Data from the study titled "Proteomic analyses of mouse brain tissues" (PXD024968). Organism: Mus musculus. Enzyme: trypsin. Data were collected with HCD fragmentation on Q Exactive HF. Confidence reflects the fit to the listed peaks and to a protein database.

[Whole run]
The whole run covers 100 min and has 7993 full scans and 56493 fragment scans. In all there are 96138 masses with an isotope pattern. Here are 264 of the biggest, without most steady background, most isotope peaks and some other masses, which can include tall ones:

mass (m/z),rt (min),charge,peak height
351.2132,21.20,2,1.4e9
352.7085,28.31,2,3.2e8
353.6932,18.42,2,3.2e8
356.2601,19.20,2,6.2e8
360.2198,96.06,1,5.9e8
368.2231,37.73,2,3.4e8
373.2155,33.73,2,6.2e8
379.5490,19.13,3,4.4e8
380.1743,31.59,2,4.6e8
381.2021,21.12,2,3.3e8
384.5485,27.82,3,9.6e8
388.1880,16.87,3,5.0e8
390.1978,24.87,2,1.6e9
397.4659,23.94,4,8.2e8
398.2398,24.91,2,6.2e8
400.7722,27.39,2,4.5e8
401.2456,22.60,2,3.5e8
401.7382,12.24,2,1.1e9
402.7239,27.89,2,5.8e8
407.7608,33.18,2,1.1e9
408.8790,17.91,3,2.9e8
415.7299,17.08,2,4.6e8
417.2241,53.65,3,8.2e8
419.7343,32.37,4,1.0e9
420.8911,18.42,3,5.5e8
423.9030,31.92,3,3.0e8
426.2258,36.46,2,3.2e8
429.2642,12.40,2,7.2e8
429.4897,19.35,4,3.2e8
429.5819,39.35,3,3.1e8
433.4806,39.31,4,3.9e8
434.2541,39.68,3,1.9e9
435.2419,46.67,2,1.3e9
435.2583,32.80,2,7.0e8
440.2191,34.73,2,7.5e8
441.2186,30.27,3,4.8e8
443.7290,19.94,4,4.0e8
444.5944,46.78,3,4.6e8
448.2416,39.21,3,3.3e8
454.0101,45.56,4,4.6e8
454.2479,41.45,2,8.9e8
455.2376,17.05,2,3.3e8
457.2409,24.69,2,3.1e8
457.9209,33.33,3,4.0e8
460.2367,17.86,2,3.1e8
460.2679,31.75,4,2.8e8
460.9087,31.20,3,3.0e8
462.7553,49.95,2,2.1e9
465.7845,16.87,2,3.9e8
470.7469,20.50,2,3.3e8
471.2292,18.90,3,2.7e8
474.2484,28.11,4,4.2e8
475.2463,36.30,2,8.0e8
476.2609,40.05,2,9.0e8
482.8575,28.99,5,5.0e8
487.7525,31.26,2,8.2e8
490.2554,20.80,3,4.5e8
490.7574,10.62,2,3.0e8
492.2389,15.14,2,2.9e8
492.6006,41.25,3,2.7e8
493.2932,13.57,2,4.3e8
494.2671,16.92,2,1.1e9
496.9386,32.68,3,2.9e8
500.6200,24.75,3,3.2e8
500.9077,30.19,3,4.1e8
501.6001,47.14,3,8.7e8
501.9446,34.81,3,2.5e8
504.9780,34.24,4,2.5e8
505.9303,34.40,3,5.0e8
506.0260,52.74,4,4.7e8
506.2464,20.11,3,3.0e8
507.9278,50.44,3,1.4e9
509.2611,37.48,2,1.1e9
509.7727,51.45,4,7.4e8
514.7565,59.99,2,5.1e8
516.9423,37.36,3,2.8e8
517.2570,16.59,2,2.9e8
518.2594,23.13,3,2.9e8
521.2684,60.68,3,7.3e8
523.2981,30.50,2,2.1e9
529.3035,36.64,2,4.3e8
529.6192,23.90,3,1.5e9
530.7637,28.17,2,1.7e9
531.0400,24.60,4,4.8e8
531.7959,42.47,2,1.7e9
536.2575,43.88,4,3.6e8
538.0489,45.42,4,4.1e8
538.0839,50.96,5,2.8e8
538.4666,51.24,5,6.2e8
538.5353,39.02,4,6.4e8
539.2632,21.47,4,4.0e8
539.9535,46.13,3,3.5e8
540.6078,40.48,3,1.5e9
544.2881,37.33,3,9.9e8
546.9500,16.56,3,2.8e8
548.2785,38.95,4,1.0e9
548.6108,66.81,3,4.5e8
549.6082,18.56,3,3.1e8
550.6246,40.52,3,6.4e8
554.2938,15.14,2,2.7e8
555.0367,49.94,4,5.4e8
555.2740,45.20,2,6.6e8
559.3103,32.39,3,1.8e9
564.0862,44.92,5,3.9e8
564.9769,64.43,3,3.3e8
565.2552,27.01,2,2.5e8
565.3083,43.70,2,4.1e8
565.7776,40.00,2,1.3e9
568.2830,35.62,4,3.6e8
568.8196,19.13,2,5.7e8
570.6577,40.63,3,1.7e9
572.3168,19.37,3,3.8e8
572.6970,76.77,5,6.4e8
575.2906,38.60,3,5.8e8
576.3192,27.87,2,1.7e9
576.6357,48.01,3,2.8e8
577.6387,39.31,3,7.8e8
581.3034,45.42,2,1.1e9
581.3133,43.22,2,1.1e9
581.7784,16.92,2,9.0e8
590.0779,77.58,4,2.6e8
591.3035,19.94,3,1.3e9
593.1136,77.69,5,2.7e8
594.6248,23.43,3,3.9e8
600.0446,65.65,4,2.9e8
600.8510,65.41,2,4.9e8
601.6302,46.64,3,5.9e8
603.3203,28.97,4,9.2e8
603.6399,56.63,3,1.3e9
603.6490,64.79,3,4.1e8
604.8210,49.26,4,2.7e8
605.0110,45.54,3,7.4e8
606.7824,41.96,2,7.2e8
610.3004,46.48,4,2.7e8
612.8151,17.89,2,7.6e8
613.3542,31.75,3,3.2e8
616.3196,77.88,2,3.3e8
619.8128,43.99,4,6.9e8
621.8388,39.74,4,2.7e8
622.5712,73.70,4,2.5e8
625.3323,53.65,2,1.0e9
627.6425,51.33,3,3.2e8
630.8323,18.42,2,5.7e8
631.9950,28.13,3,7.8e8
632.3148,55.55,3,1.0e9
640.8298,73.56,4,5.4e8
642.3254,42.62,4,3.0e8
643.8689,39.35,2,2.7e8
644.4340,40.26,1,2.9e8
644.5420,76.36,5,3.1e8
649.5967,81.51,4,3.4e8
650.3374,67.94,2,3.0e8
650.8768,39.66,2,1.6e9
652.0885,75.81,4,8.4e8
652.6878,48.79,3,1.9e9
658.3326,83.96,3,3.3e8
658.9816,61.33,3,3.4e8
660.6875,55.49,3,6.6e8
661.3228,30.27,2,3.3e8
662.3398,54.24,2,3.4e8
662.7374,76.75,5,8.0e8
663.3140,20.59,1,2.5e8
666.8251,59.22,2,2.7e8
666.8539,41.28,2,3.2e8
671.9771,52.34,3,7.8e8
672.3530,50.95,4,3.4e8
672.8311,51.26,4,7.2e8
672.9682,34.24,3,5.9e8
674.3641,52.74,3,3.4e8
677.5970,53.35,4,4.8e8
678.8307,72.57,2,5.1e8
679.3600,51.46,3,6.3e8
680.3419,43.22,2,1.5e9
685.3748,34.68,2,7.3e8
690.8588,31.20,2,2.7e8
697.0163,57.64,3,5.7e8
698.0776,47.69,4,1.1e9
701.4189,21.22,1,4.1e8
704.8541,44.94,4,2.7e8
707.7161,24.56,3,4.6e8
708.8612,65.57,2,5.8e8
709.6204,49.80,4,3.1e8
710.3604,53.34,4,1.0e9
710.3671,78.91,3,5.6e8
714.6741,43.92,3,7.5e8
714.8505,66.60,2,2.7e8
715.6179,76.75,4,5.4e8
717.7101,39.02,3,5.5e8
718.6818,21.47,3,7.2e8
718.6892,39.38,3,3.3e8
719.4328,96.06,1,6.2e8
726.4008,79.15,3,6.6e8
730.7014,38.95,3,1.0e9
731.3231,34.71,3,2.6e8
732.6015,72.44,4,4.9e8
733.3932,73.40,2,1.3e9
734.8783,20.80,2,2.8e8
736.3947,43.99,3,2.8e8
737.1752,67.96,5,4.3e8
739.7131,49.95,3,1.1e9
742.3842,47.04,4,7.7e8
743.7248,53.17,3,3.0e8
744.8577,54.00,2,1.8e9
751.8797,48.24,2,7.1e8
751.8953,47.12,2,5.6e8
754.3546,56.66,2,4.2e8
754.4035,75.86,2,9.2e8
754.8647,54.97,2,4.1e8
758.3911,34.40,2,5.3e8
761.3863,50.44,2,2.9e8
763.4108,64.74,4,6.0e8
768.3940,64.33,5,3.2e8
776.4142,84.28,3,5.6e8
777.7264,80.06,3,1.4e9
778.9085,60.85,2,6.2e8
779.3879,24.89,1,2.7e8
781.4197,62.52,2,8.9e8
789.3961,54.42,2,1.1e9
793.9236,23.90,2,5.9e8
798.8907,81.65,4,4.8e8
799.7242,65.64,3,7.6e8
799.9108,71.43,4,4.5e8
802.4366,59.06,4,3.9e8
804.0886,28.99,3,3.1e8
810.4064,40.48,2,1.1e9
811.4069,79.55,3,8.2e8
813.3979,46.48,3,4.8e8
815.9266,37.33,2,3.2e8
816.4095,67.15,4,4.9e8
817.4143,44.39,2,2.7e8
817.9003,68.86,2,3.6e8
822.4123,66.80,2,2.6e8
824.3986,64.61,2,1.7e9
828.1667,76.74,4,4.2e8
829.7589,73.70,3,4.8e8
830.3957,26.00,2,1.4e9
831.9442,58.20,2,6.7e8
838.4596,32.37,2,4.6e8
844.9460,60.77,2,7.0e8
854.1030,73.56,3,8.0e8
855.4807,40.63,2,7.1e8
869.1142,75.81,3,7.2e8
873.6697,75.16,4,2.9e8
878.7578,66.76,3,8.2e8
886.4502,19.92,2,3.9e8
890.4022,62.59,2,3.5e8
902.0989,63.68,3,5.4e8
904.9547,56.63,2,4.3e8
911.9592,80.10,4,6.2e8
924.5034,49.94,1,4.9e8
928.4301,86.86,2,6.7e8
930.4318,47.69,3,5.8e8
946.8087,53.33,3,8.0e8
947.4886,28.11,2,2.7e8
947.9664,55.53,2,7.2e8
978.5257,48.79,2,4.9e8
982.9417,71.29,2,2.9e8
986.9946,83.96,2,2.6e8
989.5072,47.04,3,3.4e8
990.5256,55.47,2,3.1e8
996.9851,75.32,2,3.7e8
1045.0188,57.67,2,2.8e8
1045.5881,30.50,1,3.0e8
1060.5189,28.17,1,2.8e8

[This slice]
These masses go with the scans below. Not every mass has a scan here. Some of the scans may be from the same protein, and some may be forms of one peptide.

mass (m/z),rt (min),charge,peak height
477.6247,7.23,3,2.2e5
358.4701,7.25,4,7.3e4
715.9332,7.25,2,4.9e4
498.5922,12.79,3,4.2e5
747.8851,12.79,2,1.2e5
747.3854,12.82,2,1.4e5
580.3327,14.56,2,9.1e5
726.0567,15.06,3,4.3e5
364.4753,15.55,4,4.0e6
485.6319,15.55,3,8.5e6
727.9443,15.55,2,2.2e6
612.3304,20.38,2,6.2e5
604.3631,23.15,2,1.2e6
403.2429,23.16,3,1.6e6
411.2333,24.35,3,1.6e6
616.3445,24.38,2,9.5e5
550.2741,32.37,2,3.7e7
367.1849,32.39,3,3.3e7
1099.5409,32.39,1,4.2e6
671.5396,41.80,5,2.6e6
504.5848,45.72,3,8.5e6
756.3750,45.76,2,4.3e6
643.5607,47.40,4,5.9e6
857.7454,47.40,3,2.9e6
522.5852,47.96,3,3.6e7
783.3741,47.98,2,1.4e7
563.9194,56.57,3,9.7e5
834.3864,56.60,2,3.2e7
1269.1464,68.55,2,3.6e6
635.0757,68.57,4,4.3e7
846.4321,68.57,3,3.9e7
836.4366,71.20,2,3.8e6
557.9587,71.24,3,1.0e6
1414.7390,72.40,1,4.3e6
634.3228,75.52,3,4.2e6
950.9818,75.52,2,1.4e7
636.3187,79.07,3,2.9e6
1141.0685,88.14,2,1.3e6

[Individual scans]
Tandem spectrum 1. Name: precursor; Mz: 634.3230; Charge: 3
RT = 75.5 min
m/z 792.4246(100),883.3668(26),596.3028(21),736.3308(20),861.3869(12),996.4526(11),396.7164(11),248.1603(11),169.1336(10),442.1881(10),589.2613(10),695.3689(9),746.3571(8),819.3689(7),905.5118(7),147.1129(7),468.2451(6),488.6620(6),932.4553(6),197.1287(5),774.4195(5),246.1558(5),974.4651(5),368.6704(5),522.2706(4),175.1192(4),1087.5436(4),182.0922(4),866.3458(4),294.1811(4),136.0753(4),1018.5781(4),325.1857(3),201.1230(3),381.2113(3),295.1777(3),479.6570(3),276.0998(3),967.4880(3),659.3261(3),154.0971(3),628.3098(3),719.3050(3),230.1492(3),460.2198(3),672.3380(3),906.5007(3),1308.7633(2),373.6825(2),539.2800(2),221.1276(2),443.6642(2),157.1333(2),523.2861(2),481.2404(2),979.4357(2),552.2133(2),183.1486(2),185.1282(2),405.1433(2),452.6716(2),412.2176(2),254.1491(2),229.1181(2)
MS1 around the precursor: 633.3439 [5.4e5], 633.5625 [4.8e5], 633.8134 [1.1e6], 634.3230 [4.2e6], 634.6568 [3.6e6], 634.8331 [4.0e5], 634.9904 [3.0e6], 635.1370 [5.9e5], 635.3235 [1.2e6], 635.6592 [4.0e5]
Ion assignments:
- 147.1129: y1 +K
- 294.1811: y2 +F
- 381.2113: y3 +S
- 468.2451: y4 +S
- 539.2800: y5 +A
- 596.3028: y6 +G
- 695.3689: y7 +V
- 792.4246: y8 +P
- 396.7164: y8++
- 905.5118: y9 +L
- 1018.5781: y10 +I
- 185.1282: b2 +LA
- 460.2198: b4 +M[Oxidation]Q
- 589.2613: b5 +E
- 736.3308: b6 +F
- 883.3668: b7 +M[Oxidation]
- 996.4526: b8 +I
- 774.4195: y8-H2O
- 672.3380: b6-CH4SO
- 719.3050: b6-NH3
- 819.3689: b7-CH4SO
- 866.3458: b7-NH3
- 932.4553: b8-CH4SO
- 979.4357: b8-NH3
- 157.1333: a2
- 628.3098: precursor-H2O+++
- 169.1336: int. PV-CO
- 197.1287: int. PV
- 254.1491: int. PVG
- 276.0998: int. M[Oxidation]Q
- 325.1857: int. PVGA
- 405.1433: int. M[Oxidation]QE
- 412.2176: int. PVGAS
- 552.2133: int. M[Oxidation]QEF
Rank 1: LAM[Oxidation]QEFM[Oxidation]ILPVGASSFK (0.99)
Protein: Beta-enolase (Eno3, P21550)

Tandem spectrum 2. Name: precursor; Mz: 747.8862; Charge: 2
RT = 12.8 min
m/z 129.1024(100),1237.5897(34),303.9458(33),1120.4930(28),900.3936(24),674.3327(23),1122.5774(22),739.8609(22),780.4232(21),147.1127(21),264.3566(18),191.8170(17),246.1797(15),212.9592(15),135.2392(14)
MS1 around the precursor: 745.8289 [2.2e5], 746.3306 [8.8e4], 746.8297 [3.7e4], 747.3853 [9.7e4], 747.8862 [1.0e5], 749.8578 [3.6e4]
Ion assignments:
- 147.1127: y1 +K
- 246.1797: y2 +V
- 780.4232: y7
- 1122.5774: y10 +DVQ
- 1237.5897: y11 +D
- 900.3936: b8
- 1120.4930: b10 +GY
- 674.3327: b12++ +KV
- 129.1024: y1-H2O
Rank 1: KQDDVQGEGYKVK as its M+1 isotope (0.99)
Protein: a variant or close relative of Ankyrin-3 (Ank3, G5E8K5)

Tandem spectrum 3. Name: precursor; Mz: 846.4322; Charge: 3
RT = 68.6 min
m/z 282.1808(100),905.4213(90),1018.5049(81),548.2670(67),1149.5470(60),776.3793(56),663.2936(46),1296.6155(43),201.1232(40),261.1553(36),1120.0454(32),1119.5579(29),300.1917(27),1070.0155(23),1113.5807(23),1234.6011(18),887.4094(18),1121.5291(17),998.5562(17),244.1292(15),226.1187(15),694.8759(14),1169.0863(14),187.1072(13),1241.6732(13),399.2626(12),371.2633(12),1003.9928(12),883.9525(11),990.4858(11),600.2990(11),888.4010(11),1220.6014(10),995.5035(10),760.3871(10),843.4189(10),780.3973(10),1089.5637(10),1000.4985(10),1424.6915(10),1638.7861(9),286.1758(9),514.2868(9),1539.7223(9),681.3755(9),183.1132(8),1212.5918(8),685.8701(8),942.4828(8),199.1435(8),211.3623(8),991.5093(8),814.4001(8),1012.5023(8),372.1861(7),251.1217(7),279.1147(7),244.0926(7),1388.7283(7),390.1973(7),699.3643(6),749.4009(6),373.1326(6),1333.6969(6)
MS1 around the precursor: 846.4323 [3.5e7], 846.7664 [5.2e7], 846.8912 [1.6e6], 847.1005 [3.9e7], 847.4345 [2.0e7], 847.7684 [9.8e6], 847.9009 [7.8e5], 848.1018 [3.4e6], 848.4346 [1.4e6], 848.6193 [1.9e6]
Ion assignments:
- 261.1553: y2 +NK
- 390.1973: y3 +E
- 548.2670: y5 +GT
- 663.2936: y6 +D
- 776.3793: y7 +L
- 905.4213: y8 +E
- 1018.5049: y9 +I
- 1149.5470: y10 +M
- 1296.6155: y11 +F
- 1424.6915: y12 +K
- 1539.7223: y13 +D
- 1638.7861: y14 +V
- 883.9525: y15++ +K
- 1012.5023: y17++ +QE
- 1070.0155: y18++ +D
- 1119.5579: y19++ +V
- 1169.0863: y20++ +V
- 1212.5918: y21++ +S
- 201.1232: b2 +LS
- 300.1917: b3 +V
- 399.2626: b4 +V
- 514.2868: b5 +D
- 998.5562: b9
- 1113.5807: b10 +D
- 1241.6732: b11 +K
- 1388.7283: b12 +F
- 694.8759: b12++
- 760.3871: b13++ +M
- 995.5035: b17++
- 244.1292: y2-NH3
- 372.1861: y3-H2O
- 887.4094: y8-H2O
- 888.4010: y8-NH3
- 1000.4985: y9-H2O
- 1003.9928: y17-NH3++
- 183.1132: b2-H2O
- 282.1808: b3-H2O
- 685.8701: b12-H2O++
- 371.2633: a4
- 187.1072: int. SV
- 199.1435: int. VV
- 244.0926: int. DQ
- 251.1217: int. FM-CO
- 279.1147: int. FM
- 286.1758: int. SVV
- 373.1326: int. DQE
Rank 1: LSVVDQEKVDKFMIELDGTENK (0.99)
Protein: Beta-enolase (Eno3, P21550)

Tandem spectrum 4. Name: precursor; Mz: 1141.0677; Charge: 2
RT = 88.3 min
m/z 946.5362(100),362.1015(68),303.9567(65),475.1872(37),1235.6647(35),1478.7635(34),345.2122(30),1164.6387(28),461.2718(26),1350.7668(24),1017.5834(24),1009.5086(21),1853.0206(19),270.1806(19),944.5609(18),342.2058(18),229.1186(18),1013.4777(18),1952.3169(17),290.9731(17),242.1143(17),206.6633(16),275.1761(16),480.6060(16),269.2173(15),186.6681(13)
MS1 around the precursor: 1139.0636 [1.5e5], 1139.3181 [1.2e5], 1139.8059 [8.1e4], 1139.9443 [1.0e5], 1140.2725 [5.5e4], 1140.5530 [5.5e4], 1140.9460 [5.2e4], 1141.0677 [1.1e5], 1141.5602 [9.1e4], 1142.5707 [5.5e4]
Ion assignments: none made
Rank 1: no peptide assigned

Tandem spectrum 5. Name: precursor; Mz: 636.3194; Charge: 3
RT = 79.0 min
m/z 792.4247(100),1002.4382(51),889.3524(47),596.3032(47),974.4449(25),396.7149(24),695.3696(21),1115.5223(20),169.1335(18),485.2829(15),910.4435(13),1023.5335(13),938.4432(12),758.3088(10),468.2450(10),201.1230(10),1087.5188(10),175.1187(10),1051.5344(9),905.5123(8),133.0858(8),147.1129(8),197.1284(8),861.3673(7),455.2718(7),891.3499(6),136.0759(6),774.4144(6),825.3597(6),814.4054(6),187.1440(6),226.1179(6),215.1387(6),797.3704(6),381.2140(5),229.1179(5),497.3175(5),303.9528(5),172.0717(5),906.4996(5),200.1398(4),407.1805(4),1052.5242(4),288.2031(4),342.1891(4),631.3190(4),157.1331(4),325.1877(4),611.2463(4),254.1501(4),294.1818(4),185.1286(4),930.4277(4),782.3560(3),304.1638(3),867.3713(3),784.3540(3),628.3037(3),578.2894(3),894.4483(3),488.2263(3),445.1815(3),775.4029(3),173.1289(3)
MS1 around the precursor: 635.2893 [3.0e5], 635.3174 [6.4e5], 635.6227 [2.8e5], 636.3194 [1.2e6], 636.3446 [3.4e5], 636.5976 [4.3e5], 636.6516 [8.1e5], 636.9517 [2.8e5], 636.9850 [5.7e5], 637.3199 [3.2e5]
Compared with scan 1, the neutral mass is about 5.99 Da heavier. Recurring here: scan 1's y2, y3, y4, y6, y7, y8, y8++ and y9. Shifted by that mass: that scan's b7 to 889.3524, b8 to 1002.4382.
Ion assignments:
- 147.1129: y1 +K
- 294.1818: y2 +F
- 381.2140: y3 +S
- 468.2450: y4 +S
- 596.3032: y6 +GA
- 695.3696: y7 +V
- 792.4247: y8 +P
- 396.7149: y8++
- 905.5123: y9 +L
- 185.1286: b2 +LA
- 611.2463: b5 +M[Oxidation]QE[Cation:Na]
- 758.3088: b6 +F
- 889.3524: b7 +M
- 1002.4382: b8 +I
- 1115.5223: b9 +L
- 578.2894: y6-H2O
- 774.4144: y8-H2O
- 775.4029: y8-NH3
- 825.3597: b7-CH4SO
- 938.4432: b8-CH4SO
- 157.1331: a2
- 304.1638: a3
- 974.4449: a8
- 169.1335: int. PV-CO
- 197.1284: int. PV
- 254.1501: int. PVG
- 325.1877: int. PVGA
- 455.2718: int. MILP
Rank 1: LAM[Oxidation]QEFMILPVGASSFK + a sodium ion in place of a proton (+21.982 Da) (site open) (0.90)
Protein: Beta-enolase (Eno3, P21550)

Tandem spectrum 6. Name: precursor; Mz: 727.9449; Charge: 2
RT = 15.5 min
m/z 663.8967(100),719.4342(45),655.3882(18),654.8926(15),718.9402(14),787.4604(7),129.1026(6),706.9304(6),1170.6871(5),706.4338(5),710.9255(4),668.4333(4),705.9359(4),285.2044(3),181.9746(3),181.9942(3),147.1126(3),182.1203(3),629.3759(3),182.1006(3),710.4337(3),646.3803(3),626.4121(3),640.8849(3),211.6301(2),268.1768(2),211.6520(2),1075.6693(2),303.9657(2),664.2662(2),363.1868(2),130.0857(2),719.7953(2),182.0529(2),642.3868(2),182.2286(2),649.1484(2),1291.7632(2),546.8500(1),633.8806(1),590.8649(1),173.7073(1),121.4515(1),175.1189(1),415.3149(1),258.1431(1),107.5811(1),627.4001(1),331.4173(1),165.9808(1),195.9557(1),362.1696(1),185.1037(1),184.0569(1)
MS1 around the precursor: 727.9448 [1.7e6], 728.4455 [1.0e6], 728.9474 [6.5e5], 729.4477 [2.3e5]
Ion assignments:
- 147.1126: y1 +K
- 363.1868: y3 +SE
- 787.4604: y7
- 1170.6871: y10 +LNR
- 663.8967: y11++ +R
- 285.2044: b2 +KR
- 668.4333: b5 +LNR
- 546.8500: b9++
- 654.8926: b11++ +SE
- 129.1026: y1-H2O
- 130.0857: y1-NH3
- 258.1431: y2-H2O
- 655.3882: y11-NH3++
- 268.1768: b2-NH3
- 1075.6693: b9-NH3
- 1291.7632: b11-NH3
- 646.3803: b11-NH3++
- 718.9402: precursor-H2O++
- 719.4342: precursor-NH3++
Rank 1: KRLNRPLTLSEK (0.90)
Protein: Aconitate hydratase, mitochondrial (Aco2, Q99KI0)

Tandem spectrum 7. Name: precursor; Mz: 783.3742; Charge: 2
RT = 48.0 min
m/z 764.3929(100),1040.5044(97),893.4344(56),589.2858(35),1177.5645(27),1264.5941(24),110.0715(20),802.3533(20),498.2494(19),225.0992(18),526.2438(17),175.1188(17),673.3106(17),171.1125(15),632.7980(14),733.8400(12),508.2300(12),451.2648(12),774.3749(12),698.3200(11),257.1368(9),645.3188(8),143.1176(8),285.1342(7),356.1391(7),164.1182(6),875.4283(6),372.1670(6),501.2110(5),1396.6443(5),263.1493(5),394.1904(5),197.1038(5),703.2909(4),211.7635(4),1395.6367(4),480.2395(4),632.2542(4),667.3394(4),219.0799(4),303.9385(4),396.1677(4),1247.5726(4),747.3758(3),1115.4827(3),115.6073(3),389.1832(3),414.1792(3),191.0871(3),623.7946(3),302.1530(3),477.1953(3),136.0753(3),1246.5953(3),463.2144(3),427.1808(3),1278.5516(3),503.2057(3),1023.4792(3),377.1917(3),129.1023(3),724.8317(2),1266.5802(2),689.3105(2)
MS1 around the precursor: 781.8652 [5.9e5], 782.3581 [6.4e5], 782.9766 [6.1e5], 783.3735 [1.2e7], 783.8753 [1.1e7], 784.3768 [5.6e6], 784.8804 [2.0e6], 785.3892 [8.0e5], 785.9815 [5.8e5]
Ion assignments:
- 175.1188: y1 +R
- 451.2648: y3 +YI
- 667.3394: y5 +SE
- 764.3929: y6 +P
- 893.4344: y7 +E
- 1040.5044: y8 +F
- 1177.5645: y9 +H
- 589.2858: y9++
- 1264.5941: y10 +S
- 632.7980: y10++
- 1395.6367: y11 +M
- 698.3200: y11++
- 733.8400: y12++ +A
- 171.1125: b2 +VA
- 302.1530: b3 +M
- 389.1832: b4 +S
- 526.2438: b5 +H
- 673.3106: b6 +F
- 802.3533: b7 +E
- 1115.4827: b10 +PSE
- 1278.5516: b11 +Y
- 875.4283: y7-H2O
- 1023.4792: y8-NH3
- 1247.5726: y10-NH3
- 623.7946: y10-H2O++
- 689.3105: y11-H2O++
- 724.8317: y12-H2O++
- 508.2300: b5-H2O
- 143.1176: a2
- 498.2494: a5
- 645.3188: a6
- 774.3749: precursor-H2O++
- 197.1038: int. SH-CO
- 219.0799: int. MS
- 225.0992: int. SH
- 285.1342: int. HF
- 356.1391: int. MSH
- 372.1670: int. SHF
- 396.1677: int. HFE-H2O
- 414.1792: int. HFE
- 477.1953: int. PSEY
- 501.2110: int. SHFE
- 503.2057: int. MSHF
- 110.0715: H immonium
- 136.0753: Y immonium
- 1396.6443: y11 13C
Rank 1: VAMSHFEPSEYIR (0.99)
Protein: Aconitate hydratase, mitochondrial (Aco2, Q99KI0)

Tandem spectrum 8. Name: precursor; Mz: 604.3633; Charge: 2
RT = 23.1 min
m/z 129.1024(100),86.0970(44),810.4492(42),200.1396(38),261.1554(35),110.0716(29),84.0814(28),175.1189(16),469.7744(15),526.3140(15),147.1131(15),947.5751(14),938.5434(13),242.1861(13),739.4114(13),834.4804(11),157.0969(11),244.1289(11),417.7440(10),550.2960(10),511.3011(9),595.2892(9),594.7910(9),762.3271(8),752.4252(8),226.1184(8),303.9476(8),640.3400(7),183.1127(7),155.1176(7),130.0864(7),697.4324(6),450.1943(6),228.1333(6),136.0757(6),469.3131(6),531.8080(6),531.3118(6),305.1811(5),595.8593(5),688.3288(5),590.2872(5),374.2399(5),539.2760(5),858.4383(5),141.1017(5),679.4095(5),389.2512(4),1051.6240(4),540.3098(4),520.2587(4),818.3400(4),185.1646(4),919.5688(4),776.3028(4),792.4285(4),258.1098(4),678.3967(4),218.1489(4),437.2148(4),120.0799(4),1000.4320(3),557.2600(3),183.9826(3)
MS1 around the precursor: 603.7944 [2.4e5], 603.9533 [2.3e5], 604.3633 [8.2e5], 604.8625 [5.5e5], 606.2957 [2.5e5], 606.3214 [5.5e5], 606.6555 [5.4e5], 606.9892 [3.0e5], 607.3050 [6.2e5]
Ion assignments:
- 147.1131: y1 +K
- 261.1554: y2 +N
- 374.2399: y3 +I
- 511.3011: y4 +H
- 640.3400: y5 +E
- 739.4114: y6 +V
- 810.4492: y7 +A
- 938.5434: y8 +K
- 469.7744: y8++
- 1051.6240: y9 +L
- 526.3140: y9++
- 157.0969: b2 +GV
- 469.3131: b5 +LKA
- 697.4324: b7 +VE
- 834.4804: b8 +H
- 417.7440: b8++
- 947.5751: b9 +I
- 531.3118: b10++ +N
- 130.0864: y1-NH3
- 244.1289: y2-NH3
- 792.4285: y7-H2O
- 679.4095: b7-H2O
- 129.1024: a2
- 242.1861: a3
- 919.5688: a9
- 200.1396: int. KA
- 228.1333: int. IN
- 437.2148: int. AVEH
- 84.0814: K-NH3 immonium
- 86.0970: L/I immonium
- 110.0716: H immonium
Rank 1: GVLKAVEHINK (0.99)
Protein: Beta-enolase (Eno3, P21550)

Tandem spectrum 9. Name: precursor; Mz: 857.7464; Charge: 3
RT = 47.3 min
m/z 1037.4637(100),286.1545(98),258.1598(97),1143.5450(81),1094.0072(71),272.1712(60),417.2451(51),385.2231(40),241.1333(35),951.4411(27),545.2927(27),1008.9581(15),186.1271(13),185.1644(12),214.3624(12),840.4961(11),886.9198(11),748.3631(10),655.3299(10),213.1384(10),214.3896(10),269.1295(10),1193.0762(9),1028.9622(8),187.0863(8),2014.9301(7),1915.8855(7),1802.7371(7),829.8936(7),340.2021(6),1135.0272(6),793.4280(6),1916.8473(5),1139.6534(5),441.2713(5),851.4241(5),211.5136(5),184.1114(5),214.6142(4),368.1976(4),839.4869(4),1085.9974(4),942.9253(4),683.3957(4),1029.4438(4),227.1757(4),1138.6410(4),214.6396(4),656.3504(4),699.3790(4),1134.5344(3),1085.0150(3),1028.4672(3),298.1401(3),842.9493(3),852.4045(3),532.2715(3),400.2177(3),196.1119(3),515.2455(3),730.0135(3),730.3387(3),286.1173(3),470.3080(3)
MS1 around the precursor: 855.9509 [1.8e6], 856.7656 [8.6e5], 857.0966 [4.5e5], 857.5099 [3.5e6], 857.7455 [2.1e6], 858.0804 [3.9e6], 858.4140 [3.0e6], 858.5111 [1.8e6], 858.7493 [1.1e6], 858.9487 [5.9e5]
Ion assignments:
- 272.1712: y2 +PR
- 793.4280: y7
- 655.3299: y12++
- 748.3631: y14++ +GE
- 829.8936: y15++ +Y
- 886.9198: y16++ +N
- 951.4411: y17++ +E
- 1008.9581: y18++ +D
- 1037.4637: y19++ +G
- 1094.0072: y20++ +I
- 1143.5450: y21++ +V
- 1193.0762: y22++ +V
- 286.1545: b2 +WV
- 385.2231: b3 +V
- 1085.9974: b20++
- 942.9253: y17-NH3++
- 1028.4672: y19-H2O++
- 1028.9622: y19-NH3++
- 1085.0150: y20-H2O++
- 1134.5344: y21-H2O++
- 1135.0272: y21-NH3++
- 258.1598: a2
Rank 1: WVVIGDENYGEGSSREHAALEPR (0.99)
Protein: Aconitate hydratase, mitochondrial (Aco2, Q99KI0)

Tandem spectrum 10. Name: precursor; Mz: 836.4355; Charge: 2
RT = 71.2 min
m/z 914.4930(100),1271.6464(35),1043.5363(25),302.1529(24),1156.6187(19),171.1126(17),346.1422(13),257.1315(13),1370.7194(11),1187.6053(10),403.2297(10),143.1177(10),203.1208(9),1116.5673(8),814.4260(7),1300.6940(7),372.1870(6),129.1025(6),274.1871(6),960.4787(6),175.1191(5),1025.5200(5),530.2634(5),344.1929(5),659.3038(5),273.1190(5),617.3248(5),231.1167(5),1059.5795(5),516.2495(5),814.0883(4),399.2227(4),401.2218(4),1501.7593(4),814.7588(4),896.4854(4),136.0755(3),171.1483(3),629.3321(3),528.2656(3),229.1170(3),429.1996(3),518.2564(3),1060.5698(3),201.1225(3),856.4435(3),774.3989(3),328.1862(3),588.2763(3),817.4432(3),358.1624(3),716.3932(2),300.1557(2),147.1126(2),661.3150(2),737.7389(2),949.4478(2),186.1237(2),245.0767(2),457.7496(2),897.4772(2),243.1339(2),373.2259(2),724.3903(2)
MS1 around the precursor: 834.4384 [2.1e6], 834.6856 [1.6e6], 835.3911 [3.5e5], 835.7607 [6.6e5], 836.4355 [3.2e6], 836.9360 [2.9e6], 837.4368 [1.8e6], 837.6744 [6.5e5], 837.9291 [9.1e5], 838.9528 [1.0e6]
Ion assignments:
- 175.1191: y1 +R
- 274.1871: y2 +V
- 403.2297: y3 +E
- 518.2564: y4 +D
- 617.3248: y5 +V
- 716.3932: y6 +V
- 817.4432: y7 +T
- 914.4930: y8 +P
- 457.7496: y8++
- 1043.5363: y9 +E
- 1156.6187: y10 +L
- 1271.6464: y11 +D
- 1370.7194: y12 +V
- 1501.7593: y13 +M
- 171.1126: b2 +AV
- 302.1529: b3 +M
- 401.2218: b4 +V
- 516.2495: b5 +D
- 629.3321: b6 +L
- 896.4854: y8-H2O
- 1025.5200: y9-H2O
- 143.1177: a2
- 373.2259: a4
- 201.1225: int. TV
- 203.1208: int. VM-CO
- 229.1170: int. DL
- 231.1167: int. VM
- 243.1339: int. LE
- 245.0767: int. DE
- 328.1862: int. VDL
- 346.1422: int. MVD
- 358.1624: int. DLE
Rank 1: AVMVDLEPTVVDEVR (0.99)
Protein: Tubulin alpha-8 chain (Tuba8, Q9JJZ2)

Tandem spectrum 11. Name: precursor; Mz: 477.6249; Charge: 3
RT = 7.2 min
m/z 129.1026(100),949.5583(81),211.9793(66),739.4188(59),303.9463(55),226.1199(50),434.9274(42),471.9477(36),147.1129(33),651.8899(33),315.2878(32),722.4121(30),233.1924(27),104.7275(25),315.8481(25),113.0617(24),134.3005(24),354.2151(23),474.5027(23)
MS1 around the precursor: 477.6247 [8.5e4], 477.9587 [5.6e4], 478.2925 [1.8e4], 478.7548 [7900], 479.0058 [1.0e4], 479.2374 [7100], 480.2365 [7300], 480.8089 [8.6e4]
Ion assignments:
- 147.1129: y1 +K
- 739.4188: y6
- 949.5583: y8 +PI
- 651.8899: y11++ +PQK
- 434.9274: y11+++
- 354.2151: b3 +KPQ
- 129.1026: y1-H2O
- 471.9477: precursor-NH3+++
Rank 1: KPQKPIPRPQNK (0.90)
Protein: Sodium channel protein type 4 subunit alpha (Scn4a, Q9ER60)

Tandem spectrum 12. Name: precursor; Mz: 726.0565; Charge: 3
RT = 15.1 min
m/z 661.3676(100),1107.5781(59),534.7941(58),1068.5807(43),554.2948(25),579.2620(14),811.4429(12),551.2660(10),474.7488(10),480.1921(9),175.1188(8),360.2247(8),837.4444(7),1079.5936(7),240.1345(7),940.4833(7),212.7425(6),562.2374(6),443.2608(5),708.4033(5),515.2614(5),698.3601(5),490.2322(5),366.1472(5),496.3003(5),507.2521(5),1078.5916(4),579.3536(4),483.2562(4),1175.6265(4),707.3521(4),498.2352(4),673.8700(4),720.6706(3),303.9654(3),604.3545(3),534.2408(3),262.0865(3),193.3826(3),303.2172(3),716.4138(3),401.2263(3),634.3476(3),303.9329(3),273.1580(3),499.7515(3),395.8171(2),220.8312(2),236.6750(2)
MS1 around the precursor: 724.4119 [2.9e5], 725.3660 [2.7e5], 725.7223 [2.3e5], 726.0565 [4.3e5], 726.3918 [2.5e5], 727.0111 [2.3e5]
Ion assignments: none made
Rank 1: unidentified

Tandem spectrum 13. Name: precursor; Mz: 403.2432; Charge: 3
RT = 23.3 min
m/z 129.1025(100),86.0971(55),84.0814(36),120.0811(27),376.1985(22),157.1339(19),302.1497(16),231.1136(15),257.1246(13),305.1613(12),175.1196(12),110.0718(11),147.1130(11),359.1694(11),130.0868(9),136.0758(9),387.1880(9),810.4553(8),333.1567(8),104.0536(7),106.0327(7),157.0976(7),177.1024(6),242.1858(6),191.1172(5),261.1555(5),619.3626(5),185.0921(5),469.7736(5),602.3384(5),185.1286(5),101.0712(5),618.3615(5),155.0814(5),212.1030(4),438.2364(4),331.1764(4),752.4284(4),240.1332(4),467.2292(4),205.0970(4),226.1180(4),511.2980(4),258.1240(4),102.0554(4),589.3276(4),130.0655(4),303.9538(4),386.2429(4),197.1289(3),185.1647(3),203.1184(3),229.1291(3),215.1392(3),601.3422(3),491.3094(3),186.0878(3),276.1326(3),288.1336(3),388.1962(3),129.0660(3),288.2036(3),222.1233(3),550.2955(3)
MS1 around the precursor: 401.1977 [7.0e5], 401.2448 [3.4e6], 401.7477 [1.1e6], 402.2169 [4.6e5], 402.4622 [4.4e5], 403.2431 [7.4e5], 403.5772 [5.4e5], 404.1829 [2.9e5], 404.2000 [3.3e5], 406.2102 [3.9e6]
Same neutral mass as scan 8, at another charge and at about the same time. Shared peaks include that scan's b2, y1, y2, y4, y7 and y8++.
Ion assignments:
- 147.1130: y1 +K
- 261.1555: y2 +N
- 511.2980: y4 +HI
- 810.4553: y7 +AVE
- 469.7736: y8++ +K
- 157.0976: b2 +GV
- 130.0868: y1-NH3
- 129.1025: a2
- 242.1858: a3
- 84.0814: K-NH3 immonium
- 86.0971: L/I immonium
- 102.0554: E immonium
- 110.0718: H immonium
Rank 1: GVLKAVEHINK (0.99)
Protein: Beta-enolase (Eno3, P21550)

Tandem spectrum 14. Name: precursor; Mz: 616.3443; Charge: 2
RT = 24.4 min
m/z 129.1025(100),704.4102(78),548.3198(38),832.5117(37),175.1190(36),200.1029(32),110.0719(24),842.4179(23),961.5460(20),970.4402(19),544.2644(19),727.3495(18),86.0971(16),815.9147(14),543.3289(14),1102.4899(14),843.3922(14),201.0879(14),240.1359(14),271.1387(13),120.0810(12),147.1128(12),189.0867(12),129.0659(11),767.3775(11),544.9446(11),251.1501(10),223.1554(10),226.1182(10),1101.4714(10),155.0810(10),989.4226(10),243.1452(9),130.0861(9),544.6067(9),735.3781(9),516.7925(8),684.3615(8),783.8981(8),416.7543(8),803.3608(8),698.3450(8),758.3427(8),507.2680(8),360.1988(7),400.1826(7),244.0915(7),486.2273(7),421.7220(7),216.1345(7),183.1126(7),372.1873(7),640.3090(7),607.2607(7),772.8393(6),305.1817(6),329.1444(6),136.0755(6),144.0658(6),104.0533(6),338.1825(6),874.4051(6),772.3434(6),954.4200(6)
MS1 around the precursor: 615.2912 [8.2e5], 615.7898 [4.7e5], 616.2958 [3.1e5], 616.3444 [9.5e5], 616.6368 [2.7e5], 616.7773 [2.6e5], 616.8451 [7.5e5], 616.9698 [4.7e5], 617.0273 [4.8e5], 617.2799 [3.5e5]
Ion assignments:
- 175.1190: y1 +R
- 338.1825: y2 +Y
- 548.3198: y4 +PL
- 704.4102: y6 +GV
- 832.5117: y7 +K
- 416.7543: y7++
- 961.5460: y8 +E
- 516.7925: y9++ +A
- 129.0659: b2 +AG
- 200.1029: b3 +A
- 271.1387: b4 +A
- 400.1826: b5 +E
- 684.3615: b8 +KGV
- 243.1452: a4
- 372.1873: a5
- 329.1444: int. GAAE
- 86.0971: L/I immonium
- 136.0755: Y immonium
Rank 1: AGAAEKGVPLYR (0.99)
Protein: Beta-enolase (Eno3, P21550)

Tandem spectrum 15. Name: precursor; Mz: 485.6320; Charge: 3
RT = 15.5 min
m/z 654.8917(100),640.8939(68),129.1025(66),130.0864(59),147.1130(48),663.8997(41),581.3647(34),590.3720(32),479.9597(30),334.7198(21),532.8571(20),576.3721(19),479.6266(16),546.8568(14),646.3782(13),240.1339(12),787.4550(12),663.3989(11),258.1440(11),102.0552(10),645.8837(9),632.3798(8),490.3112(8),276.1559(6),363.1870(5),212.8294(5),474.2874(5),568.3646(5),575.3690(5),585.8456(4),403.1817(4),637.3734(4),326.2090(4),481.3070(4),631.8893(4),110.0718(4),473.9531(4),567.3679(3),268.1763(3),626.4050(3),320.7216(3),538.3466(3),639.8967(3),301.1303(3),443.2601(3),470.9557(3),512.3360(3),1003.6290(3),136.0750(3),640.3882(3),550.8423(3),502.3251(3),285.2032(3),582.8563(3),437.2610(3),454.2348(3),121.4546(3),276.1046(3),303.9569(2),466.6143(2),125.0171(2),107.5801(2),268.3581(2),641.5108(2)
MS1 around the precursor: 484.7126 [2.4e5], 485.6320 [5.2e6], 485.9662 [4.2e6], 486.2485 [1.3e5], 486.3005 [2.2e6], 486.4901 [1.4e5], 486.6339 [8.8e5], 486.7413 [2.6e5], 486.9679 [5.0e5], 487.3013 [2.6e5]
Same neutral mass as scan 6, at another charge and at about the same time. Recurring here: scan 6's b2, b9++, b11++, y1, y3, y7 and y11++.
Ion assignments:
- 147.1130: y1 +K
- 276.1559: y2 +E
- 363.1870: y3 +S
- 787.4550: y7
- 585.8456: y10++ +LNR
- 663.8997: y11++ +R
- 285.2032: b2 +KR
- 512.3360: b4 +LN
- 334.7198: b5++ +R
- 490.3112: b8++ +PLT
- 546.8568: b9++ +L
- 590.3720: b10++ +S
- 654.8917: b11++ +E
- 129.1025: y1-H2O
- 130.0864: y1-NH3
- 258.1440: y2-H2O
- 268.1763: b2-NH3
- 326.2090: b5-NH3++
- 481.3070: b8-H2O++
- 538.3466: b9-NH3++
- 581.3647: b10-H2O++
- 645.8837: b11-H2O++
- 646.3782: b11-NH3++
- 479.6266: precursor-H2O+++
- 479.9597: precursor-NH3+++
- 102.0552: E immonium
Rank 1: KRLNRPLTLSEK (0.99)
Protein: Aconitate hydratase, mitochondrial (Aco2, Q99KI0)

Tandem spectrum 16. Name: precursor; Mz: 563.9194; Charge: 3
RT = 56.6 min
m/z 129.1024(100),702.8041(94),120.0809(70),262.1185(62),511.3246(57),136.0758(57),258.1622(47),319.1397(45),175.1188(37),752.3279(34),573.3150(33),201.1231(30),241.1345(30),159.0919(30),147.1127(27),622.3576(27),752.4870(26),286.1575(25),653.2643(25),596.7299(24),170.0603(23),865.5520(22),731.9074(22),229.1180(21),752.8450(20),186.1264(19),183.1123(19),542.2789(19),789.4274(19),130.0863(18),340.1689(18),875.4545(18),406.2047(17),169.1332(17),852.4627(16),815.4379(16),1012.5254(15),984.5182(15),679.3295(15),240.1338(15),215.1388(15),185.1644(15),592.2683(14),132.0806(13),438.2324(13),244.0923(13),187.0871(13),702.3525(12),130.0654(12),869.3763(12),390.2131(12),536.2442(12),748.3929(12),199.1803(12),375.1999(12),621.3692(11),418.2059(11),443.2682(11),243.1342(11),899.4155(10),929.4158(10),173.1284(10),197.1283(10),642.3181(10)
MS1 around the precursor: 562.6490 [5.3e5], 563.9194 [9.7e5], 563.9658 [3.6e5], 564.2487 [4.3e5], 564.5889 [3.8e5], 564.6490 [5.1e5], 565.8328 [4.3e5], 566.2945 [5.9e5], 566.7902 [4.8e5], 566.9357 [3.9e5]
Against scan 9, this peptide measures about 881.48 Da lighter. The peaks in common include scan 9's b2. Moved by the same mass, divided by the ion's charge: scan 9's y19++ to 596.7299 (y11++ here), y20++ to 653.2643 (y12++ here), y21++ to 702.8041 (y13++ here).
Ion assignments:
- 175.1188: y1 +R
- 406.2047: y4 +GSS
- 592.2683: y6 +GE
- 869.3763: y8 +NY
- 596.7299: y11++ +GDE[Cation:Na]
- 653.2643: y12++ +I
- 702.8041: y13++ +V
- 286.1575: b2 +WV
- 258.1622: a2
- 244.0923: int. GEG
- 136.0758: Y immonium
- 159.0919: W immonium
Rank 1: WVVIGDENYGEGSSR, carrying a sodium ion in place of a proton (+21.982 Da) at an undetermined site (0.90)
Protein: Aconitate hydratase, mitochondrial (Aco2, Q99KI0)

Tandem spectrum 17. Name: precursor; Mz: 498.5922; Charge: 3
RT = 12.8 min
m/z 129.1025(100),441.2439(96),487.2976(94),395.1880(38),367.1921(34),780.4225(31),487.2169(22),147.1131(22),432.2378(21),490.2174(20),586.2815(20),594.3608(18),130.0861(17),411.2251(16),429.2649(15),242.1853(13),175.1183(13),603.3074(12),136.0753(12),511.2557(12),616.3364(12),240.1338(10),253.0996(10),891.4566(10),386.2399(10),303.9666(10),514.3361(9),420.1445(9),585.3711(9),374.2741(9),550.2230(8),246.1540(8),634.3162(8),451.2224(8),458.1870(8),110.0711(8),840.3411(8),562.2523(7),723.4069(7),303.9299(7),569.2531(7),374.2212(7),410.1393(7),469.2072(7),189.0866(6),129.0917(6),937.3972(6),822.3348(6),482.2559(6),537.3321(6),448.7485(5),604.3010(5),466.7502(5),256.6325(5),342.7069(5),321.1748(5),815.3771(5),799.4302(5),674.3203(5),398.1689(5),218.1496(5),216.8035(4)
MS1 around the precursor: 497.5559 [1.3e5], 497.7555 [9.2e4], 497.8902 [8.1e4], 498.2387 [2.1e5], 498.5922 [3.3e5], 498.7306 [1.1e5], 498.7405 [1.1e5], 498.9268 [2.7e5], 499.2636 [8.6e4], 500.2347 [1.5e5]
Ion assignments:
- 147.1131: y1 +K
- 374.2741: y3 +KV
- 537.3321: y4 +Y
- 594.3608: y5 +G
- 723.4069: y6 +E
- 780.4225: y7 +G
- 487.2169: b4
- 586.2815: b5 +V
- 674.3203: b12++
- 129.1025: y1-H2O
- 130.0861: y1-NH3
- 891.4566: y8-NH3
- 240.1338: b2-NH3
- 469.2072: b4-H2O
- 569.2531: b5-NH3
- 458.1870: int. QDDV
- 136.0753: Y immonium
Rank 1: KQDDVQGEGYKVK (0.99)
Protein: a variant or close relative of Ankyrin-3 (Ank3, G5E8K5)

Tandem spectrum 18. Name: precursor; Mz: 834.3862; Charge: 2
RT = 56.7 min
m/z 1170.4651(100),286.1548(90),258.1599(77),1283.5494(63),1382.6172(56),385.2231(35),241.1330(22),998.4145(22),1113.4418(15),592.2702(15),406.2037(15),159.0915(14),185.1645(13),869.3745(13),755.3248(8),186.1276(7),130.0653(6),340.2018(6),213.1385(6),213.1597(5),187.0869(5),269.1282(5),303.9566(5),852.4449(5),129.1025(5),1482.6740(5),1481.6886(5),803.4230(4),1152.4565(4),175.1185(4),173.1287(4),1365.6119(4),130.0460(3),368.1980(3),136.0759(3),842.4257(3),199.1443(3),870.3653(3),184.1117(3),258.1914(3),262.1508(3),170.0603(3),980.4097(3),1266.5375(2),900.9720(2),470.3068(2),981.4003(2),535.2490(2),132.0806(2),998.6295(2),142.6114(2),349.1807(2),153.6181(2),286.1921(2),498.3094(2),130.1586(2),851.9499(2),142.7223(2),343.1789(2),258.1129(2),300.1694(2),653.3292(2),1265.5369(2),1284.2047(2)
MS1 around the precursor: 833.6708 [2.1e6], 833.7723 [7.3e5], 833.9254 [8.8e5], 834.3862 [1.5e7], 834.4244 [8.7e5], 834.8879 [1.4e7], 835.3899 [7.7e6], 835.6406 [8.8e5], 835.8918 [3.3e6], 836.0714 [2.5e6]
Relative to scan 16, the neutral mass is about 21.98 Da lighter. The peaks in common include that scan's b2, y1, y4, y6 and y8.
Ion assignments:
- 175.1185: y1 +R
- 262.1508: y2 +S
- 349.1807: y3 +S
- 406.2037: y4 +G
- 535.2490: y5 +E
- 592.2702: y6 +G
- 755.3248: y7 +Y
- 869.3745: y8 +N
- 998.4145: y9 +E
- 1113.4418: y10 +D
- 1170.4651: y11 +G
- 1283.5494: y12 +I
- 1382.6172: y13 +V
- 1481.6886: y14 +V
- 286.1548: b2 +WV
- 385.2231: b3 +V
- 498.3094: b4 +I
- 980.4097: y9-H2O
- 981.4003: y9-NH3
- 1152.4565: y11-H2O
- 1265.5369: y12-H2O
- 258.1599: a2
- 185.1645: int. VI-CO
- 199.1443: int. VV
- 213.1597: int. VI
- 136.0759: Y immonium
- 159.0915: W immonium
- 1266.5375: y12-H2O 13C
Rank 1: WVVIGDENYGEGSSR (0.99)
Protein: Aconitate hydratase, mitochondrial (Aco2, Q99KI0)

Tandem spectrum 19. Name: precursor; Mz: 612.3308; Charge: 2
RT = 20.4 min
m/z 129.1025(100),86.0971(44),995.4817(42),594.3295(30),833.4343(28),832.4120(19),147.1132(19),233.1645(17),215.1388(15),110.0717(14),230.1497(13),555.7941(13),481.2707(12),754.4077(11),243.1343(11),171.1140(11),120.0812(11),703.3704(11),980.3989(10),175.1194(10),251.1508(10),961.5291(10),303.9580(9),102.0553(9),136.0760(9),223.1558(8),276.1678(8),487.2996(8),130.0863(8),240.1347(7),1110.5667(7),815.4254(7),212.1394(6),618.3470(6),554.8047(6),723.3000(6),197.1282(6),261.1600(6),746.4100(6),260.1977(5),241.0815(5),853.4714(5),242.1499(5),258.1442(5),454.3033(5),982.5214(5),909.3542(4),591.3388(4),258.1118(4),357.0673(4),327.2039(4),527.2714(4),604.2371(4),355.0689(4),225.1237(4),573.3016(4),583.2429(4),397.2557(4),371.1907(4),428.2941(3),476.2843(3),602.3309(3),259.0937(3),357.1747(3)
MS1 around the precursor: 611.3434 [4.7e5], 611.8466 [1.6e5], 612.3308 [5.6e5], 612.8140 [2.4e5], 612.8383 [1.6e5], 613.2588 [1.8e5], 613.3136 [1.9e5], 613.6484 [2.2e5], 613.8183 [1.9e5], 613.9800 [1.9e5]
Ion assignments:
- 147.1132: y1 +K
- 260.1977: y2 +L
- 397.2557: y3 +H
- 591.3388: y4 +H[Carbamidomethyl]
- 754.4077: y5 +Y
- 853.4714: y6 +V
- 982.5214: y7 +E
- 527.2714: y8++ +A
- 1110.5667: y9 +G
- 555.7941: y9++
- 171.1140: b2 +IG
- 242.1499: b3 +A
- 371.1907: b4 +E
- 129.1025: y1-H2O
- 130.0863: y1-NH3
- 258.1118: int. GAE
- 86.0971: L/I immonium
- 102.0553: E immonium
- 110.0717: H immonium
- 136.0760: Y immonium
Rank 1: IGAEVYH[Carbamidomethyl]HLK (0.70); or anything else (0.30)
Protein: Beta-enolase (Eno3, P21550), if the peptide is right

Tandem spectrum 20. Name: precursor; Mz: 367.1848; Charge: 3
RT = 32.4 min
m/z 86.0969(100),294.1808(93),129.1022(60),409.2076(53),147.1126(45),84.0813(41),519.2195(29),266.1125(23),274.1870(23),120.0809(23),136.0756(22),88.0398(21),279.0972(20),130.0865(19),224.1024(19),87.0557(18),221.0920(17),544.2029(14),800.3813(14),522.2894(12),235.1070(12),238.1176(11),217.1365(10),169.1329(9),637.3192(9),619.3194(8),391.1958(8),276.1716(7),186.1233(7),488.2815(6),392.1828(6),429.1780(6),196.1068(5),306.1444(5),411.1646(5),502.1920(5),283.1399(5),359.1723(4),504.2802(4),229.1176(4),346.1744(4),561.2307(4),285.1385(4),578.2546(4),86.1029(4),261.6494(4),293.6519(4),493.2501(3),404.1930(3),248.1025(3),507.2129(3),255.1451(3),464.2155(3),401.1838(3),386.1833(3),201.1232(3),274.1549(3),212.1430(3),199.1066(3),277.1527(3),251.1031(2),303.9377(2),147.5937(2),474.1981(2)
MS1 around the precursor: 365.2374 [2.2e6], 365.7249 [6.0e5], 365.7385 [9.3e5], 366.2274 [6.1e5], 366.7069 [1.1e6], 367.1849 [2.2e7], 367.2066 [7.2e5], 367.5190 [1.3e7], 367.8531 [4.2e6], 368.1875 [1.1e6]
Ion assignments:
- 147.1126: y1 +K
- 294.1808: y2 +F
- 147.5937: y2++
- 409.2076: y3 +D
- 522.2894: y4 +L
- 261.6494: y4++
- 637.3192: y5 +D
- 800.3813: y6 +Y
- 493.2501: y8++ +GK
- 578.2546: b5
- 346.1744: b6++ +L
- 129.1022: y1-H2O
- 130.0865: y1-NH3
- 276.1716: y2-H2O
- 277.1527: y2-NH3
- 391.1958: y3-H2O
- 392.1828: y3-NH3
- 504.2802: y4-H2O
- 283.1399: b3-NH3
- 561.2307: b5-NH3
- 87.0557: a1
- 186.1233: int. GK
- 201.1232: int. DL-CO
- 229.1176: int. DL
- 251.1031: int. YD-CO
- 279.0972: int. YD
- 464.2155: int. GKYD
- 84.0813: K-NH3 immonium
- 86.0969: L/I immonium
- 88.0398: D immonium
- 120.0809: F immonium
- 136.0756: Y immonium
Rank 1: NGKYDLDFK (0.99)
Protein: Beta-enolase (Eno3, P21550)

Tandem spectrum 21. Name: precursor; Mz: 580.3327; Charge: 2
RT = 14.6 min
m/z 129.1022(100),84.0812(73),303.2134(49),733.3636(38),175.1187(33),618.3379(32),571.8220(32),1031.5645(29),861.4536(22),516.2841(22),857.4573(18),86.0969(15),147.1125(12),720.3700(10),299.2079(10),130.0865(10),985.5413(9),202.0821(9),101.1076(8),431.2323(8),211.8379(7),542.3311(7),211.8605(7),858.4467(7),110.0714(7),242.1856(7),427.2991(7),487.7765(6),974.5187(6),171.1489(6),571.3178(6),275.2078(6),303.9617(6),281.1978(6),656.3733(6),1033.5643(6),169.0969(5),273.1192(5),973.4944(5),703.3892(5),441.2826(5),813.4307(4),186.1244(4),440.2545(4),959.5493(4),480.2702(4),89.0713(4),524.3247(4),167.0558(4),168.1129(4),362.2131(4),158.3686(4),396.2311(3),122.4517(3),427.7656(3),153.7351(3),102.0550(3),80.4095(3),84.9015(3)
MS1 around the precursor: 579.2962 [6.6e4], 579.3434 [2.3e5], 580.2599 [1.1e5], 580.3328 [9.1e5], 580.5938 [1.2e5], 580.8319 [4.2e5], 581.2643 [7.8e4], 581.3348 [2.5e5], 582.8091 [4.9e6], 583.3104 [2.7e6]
Ion assignments:
- 175.1187: y1 +R
- 861.4536: y7
- 431.2323: y7++
- 487.7765: y8++ +L
- 1031.5645: y9 +G
- 516.2841: y9++
- 186.1244: b2 +KG
- 299.2079: b3 +L
- 985.5413: b9
- 168.1129: b2-H2O
- 169.0969: b2-NH3
- 281.1978: b3-H2O
- 101.1076: a1
- 571.8220: precursor-NH3++
- 84.0812: K-NH3 immonium
- 86.0969: L/I immonium
Rank 1: KGLSTQAIWR (0.90)
Protein: Leucine-rich repeat-containing protein 41 (Lrrc41, Q8K1C9)

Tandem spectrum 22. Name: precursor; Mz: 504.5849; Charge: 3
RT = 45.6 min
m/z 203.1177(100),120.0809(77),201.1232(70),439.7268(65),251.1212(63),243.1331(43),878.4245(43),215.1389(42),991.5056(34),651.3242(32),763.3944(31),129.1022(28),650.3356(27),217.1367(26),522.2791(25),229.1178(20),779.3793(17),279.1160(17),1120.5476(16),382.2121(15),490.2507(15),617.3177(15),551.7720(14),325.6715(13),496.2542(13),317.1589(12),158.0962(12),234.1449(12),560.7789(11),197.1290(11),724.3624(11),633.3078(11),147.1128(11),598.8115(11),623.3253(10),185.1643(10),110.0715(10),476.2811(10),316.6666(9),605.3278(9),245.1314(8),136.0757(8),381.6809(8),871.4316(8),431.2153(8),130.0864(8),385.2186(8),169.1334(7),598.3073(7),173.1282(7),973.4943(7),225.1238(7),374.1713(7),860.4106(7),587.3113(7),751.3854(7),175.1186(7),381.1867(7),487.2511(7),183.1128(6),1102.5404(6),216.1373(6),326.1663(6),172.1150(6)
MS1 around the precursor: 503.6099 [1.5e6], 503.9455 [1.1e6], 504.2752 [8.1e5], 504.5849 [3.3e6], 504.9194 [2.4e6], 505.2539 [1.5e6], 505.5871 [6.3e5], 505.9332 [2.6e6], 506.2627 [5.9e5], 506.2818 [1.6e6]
Ion assignments:
- 147.1128: y1 +K
- 234.1449: y2 +S
- 476.2811: y4 +NK
- 605.3278: y5 +E
- 763.3944: y7 +GT
- 878.4245: y8 +D
- 991.5056: y9 +L
- 496.2542: y9++
- 1120.5476: y10 +E
- 560.7789: y10++
- 617.3177: y11++ +I
- 279.1160: b2 +FM
- 129.1022: y1-H2O
- 130.0864: y1-NH3
- 216.1373: y2-H2O
- 587.3113: y5-H2O
- 860.4106: y8-H2O
- 973.4943: y9-H2O
- 487.2511: y9-H2O++
- 1102.5404: y10-H2O
- 551.7720: y10-H2O++
- 251.1212: a2
- 374.1713: int. MIE
- 120.0809: F immonium
Rank 1: FMIELDGTENKSK (0.99)
Protein: Beta-enolase (Eno3, P21550)

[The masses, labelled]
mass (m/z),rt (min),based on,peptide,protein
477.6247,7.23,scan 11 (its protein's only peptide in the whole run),KPQKPIPRPQNK,Scn4a (rests on one peptide)
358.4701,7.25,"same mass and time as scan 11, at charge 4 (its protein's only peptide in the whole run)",KPQKPIPRPQNK,Scn4a (rests on one peptide)
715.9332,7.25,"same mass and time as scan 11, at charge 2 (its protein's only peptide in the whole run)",KPQKPIPRPQNK,Scn4a (rests on one peptide)
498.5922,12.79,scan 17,KQDDVQGEGYKVK,a variant or close relative of Ank3
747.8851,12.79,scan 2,KQDDVQGEGYKVK as its M+1 isotope,a variant or close relative of Ank3
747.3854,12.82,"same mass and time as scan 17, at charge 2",KQDDVQGEGYKVK,a variant or close relative of Ank3
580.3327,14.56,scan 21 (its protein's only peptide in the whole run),KGLSTQAIWR,Lrrc41 (rests on one peptide)
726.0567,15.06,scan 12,unlabelled,-
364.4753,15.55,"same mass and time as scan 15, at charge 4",KRLNRPLTLSEK,Aco2
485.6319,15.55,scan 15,KRLNRPLTLSEK,Aco2
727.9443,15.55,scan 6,KRLNRPLTLSEK,Aco2
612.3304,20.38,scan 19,IGAEVYH[Carbamidomethyl]HLK (uncertain),"Eno3, if the peptide is right"
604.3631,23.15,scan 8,GVLKAVEHINK,Eno3
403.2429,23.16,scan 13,GVLKAVEHINK,Eno3
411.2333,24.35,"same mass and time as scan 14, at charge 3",AGAAEKGVPLYR,Eno3
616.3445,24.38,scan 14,AGAAEKGVPLYR,Eno3
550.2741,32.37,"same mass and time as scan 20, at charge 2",NGKYDLDFK,Eno3
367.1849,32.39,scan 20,NGKYDLDFK,Eno3
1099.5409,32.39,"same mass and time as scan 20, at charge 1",NGKYDLDFK,Eno3
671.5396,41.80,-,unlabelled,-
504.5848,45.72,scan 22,FMIELDGTENKSK,Eno3
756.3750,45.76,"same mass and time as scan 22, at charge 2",FMIELDGTENKSK,Eno3
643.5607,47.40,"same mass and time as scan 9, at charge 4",WVVIGDENYGEGSSREHAALEPR,Aco2
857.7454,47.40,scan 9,WVVIGDENYGEGSSREHAALEPR,Aco2
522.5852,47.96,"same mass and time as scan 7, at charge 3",VAMSHFEPSEYIR,Aco2
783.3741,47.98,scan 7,VAMSHFEPSEYIR,Aco2
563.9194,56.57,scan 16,WVVIGDENYGEGSSR with a sodium ion in place of a proton (+21.982 Da) (unlocalised),Aco2
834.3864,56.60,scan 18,WVVIGDENYGEGSSR,Aco2
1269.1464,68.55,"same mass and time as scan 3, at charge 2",LSVVDQEKVDKFMIELDGTENK,Eno3
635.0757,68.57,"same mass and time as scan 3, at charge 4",LSVVDQEKVDKFMIELDGTENK,Eno3
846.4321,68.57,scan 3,LSVVDQEKVDKFMIELDGTENK,Eno3
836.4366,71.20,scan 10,AVMVDLEPTVVDEVR,Tuba8
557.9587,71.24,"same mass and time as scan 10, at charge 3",AVMVDLEPTVVDEVR,Tuba8
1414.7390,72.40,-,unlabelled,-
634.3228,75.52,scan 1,LAM[Oxidation]QEFM[Oxidation]ILPVGASSFK,Eno3
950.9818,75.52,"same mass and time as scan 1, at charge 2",LAM[Oxidation]QEFM[Oxidation]ILPVGASSFK,Eno3
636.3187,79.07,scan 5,"LAM[Oxidation]QEFMILPVGASSFK plus a sodium ion in place of a proton (+21.982 Da), site not determined",Eno3
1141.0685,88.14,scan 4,unlabelled,-

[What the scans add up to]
- Scans 1, 3, 5, 8, 13, 14, 20 and 22: 6 peptides of Beta-enolase (Eno3, P21550). These scans cover residues 61-71, 82-105, 121-132, 163-179 and 254-262 of its 434 residues. Scan 19 may belong here too.
- Scans 6, 7, 9, 15, 16 and 18: 4 peptides of Aconitate hydratase, mitochondrial (Aco2, Q99KI0). These scans cover residues 32-44, 57-68 and 657-679 of its 780 residues.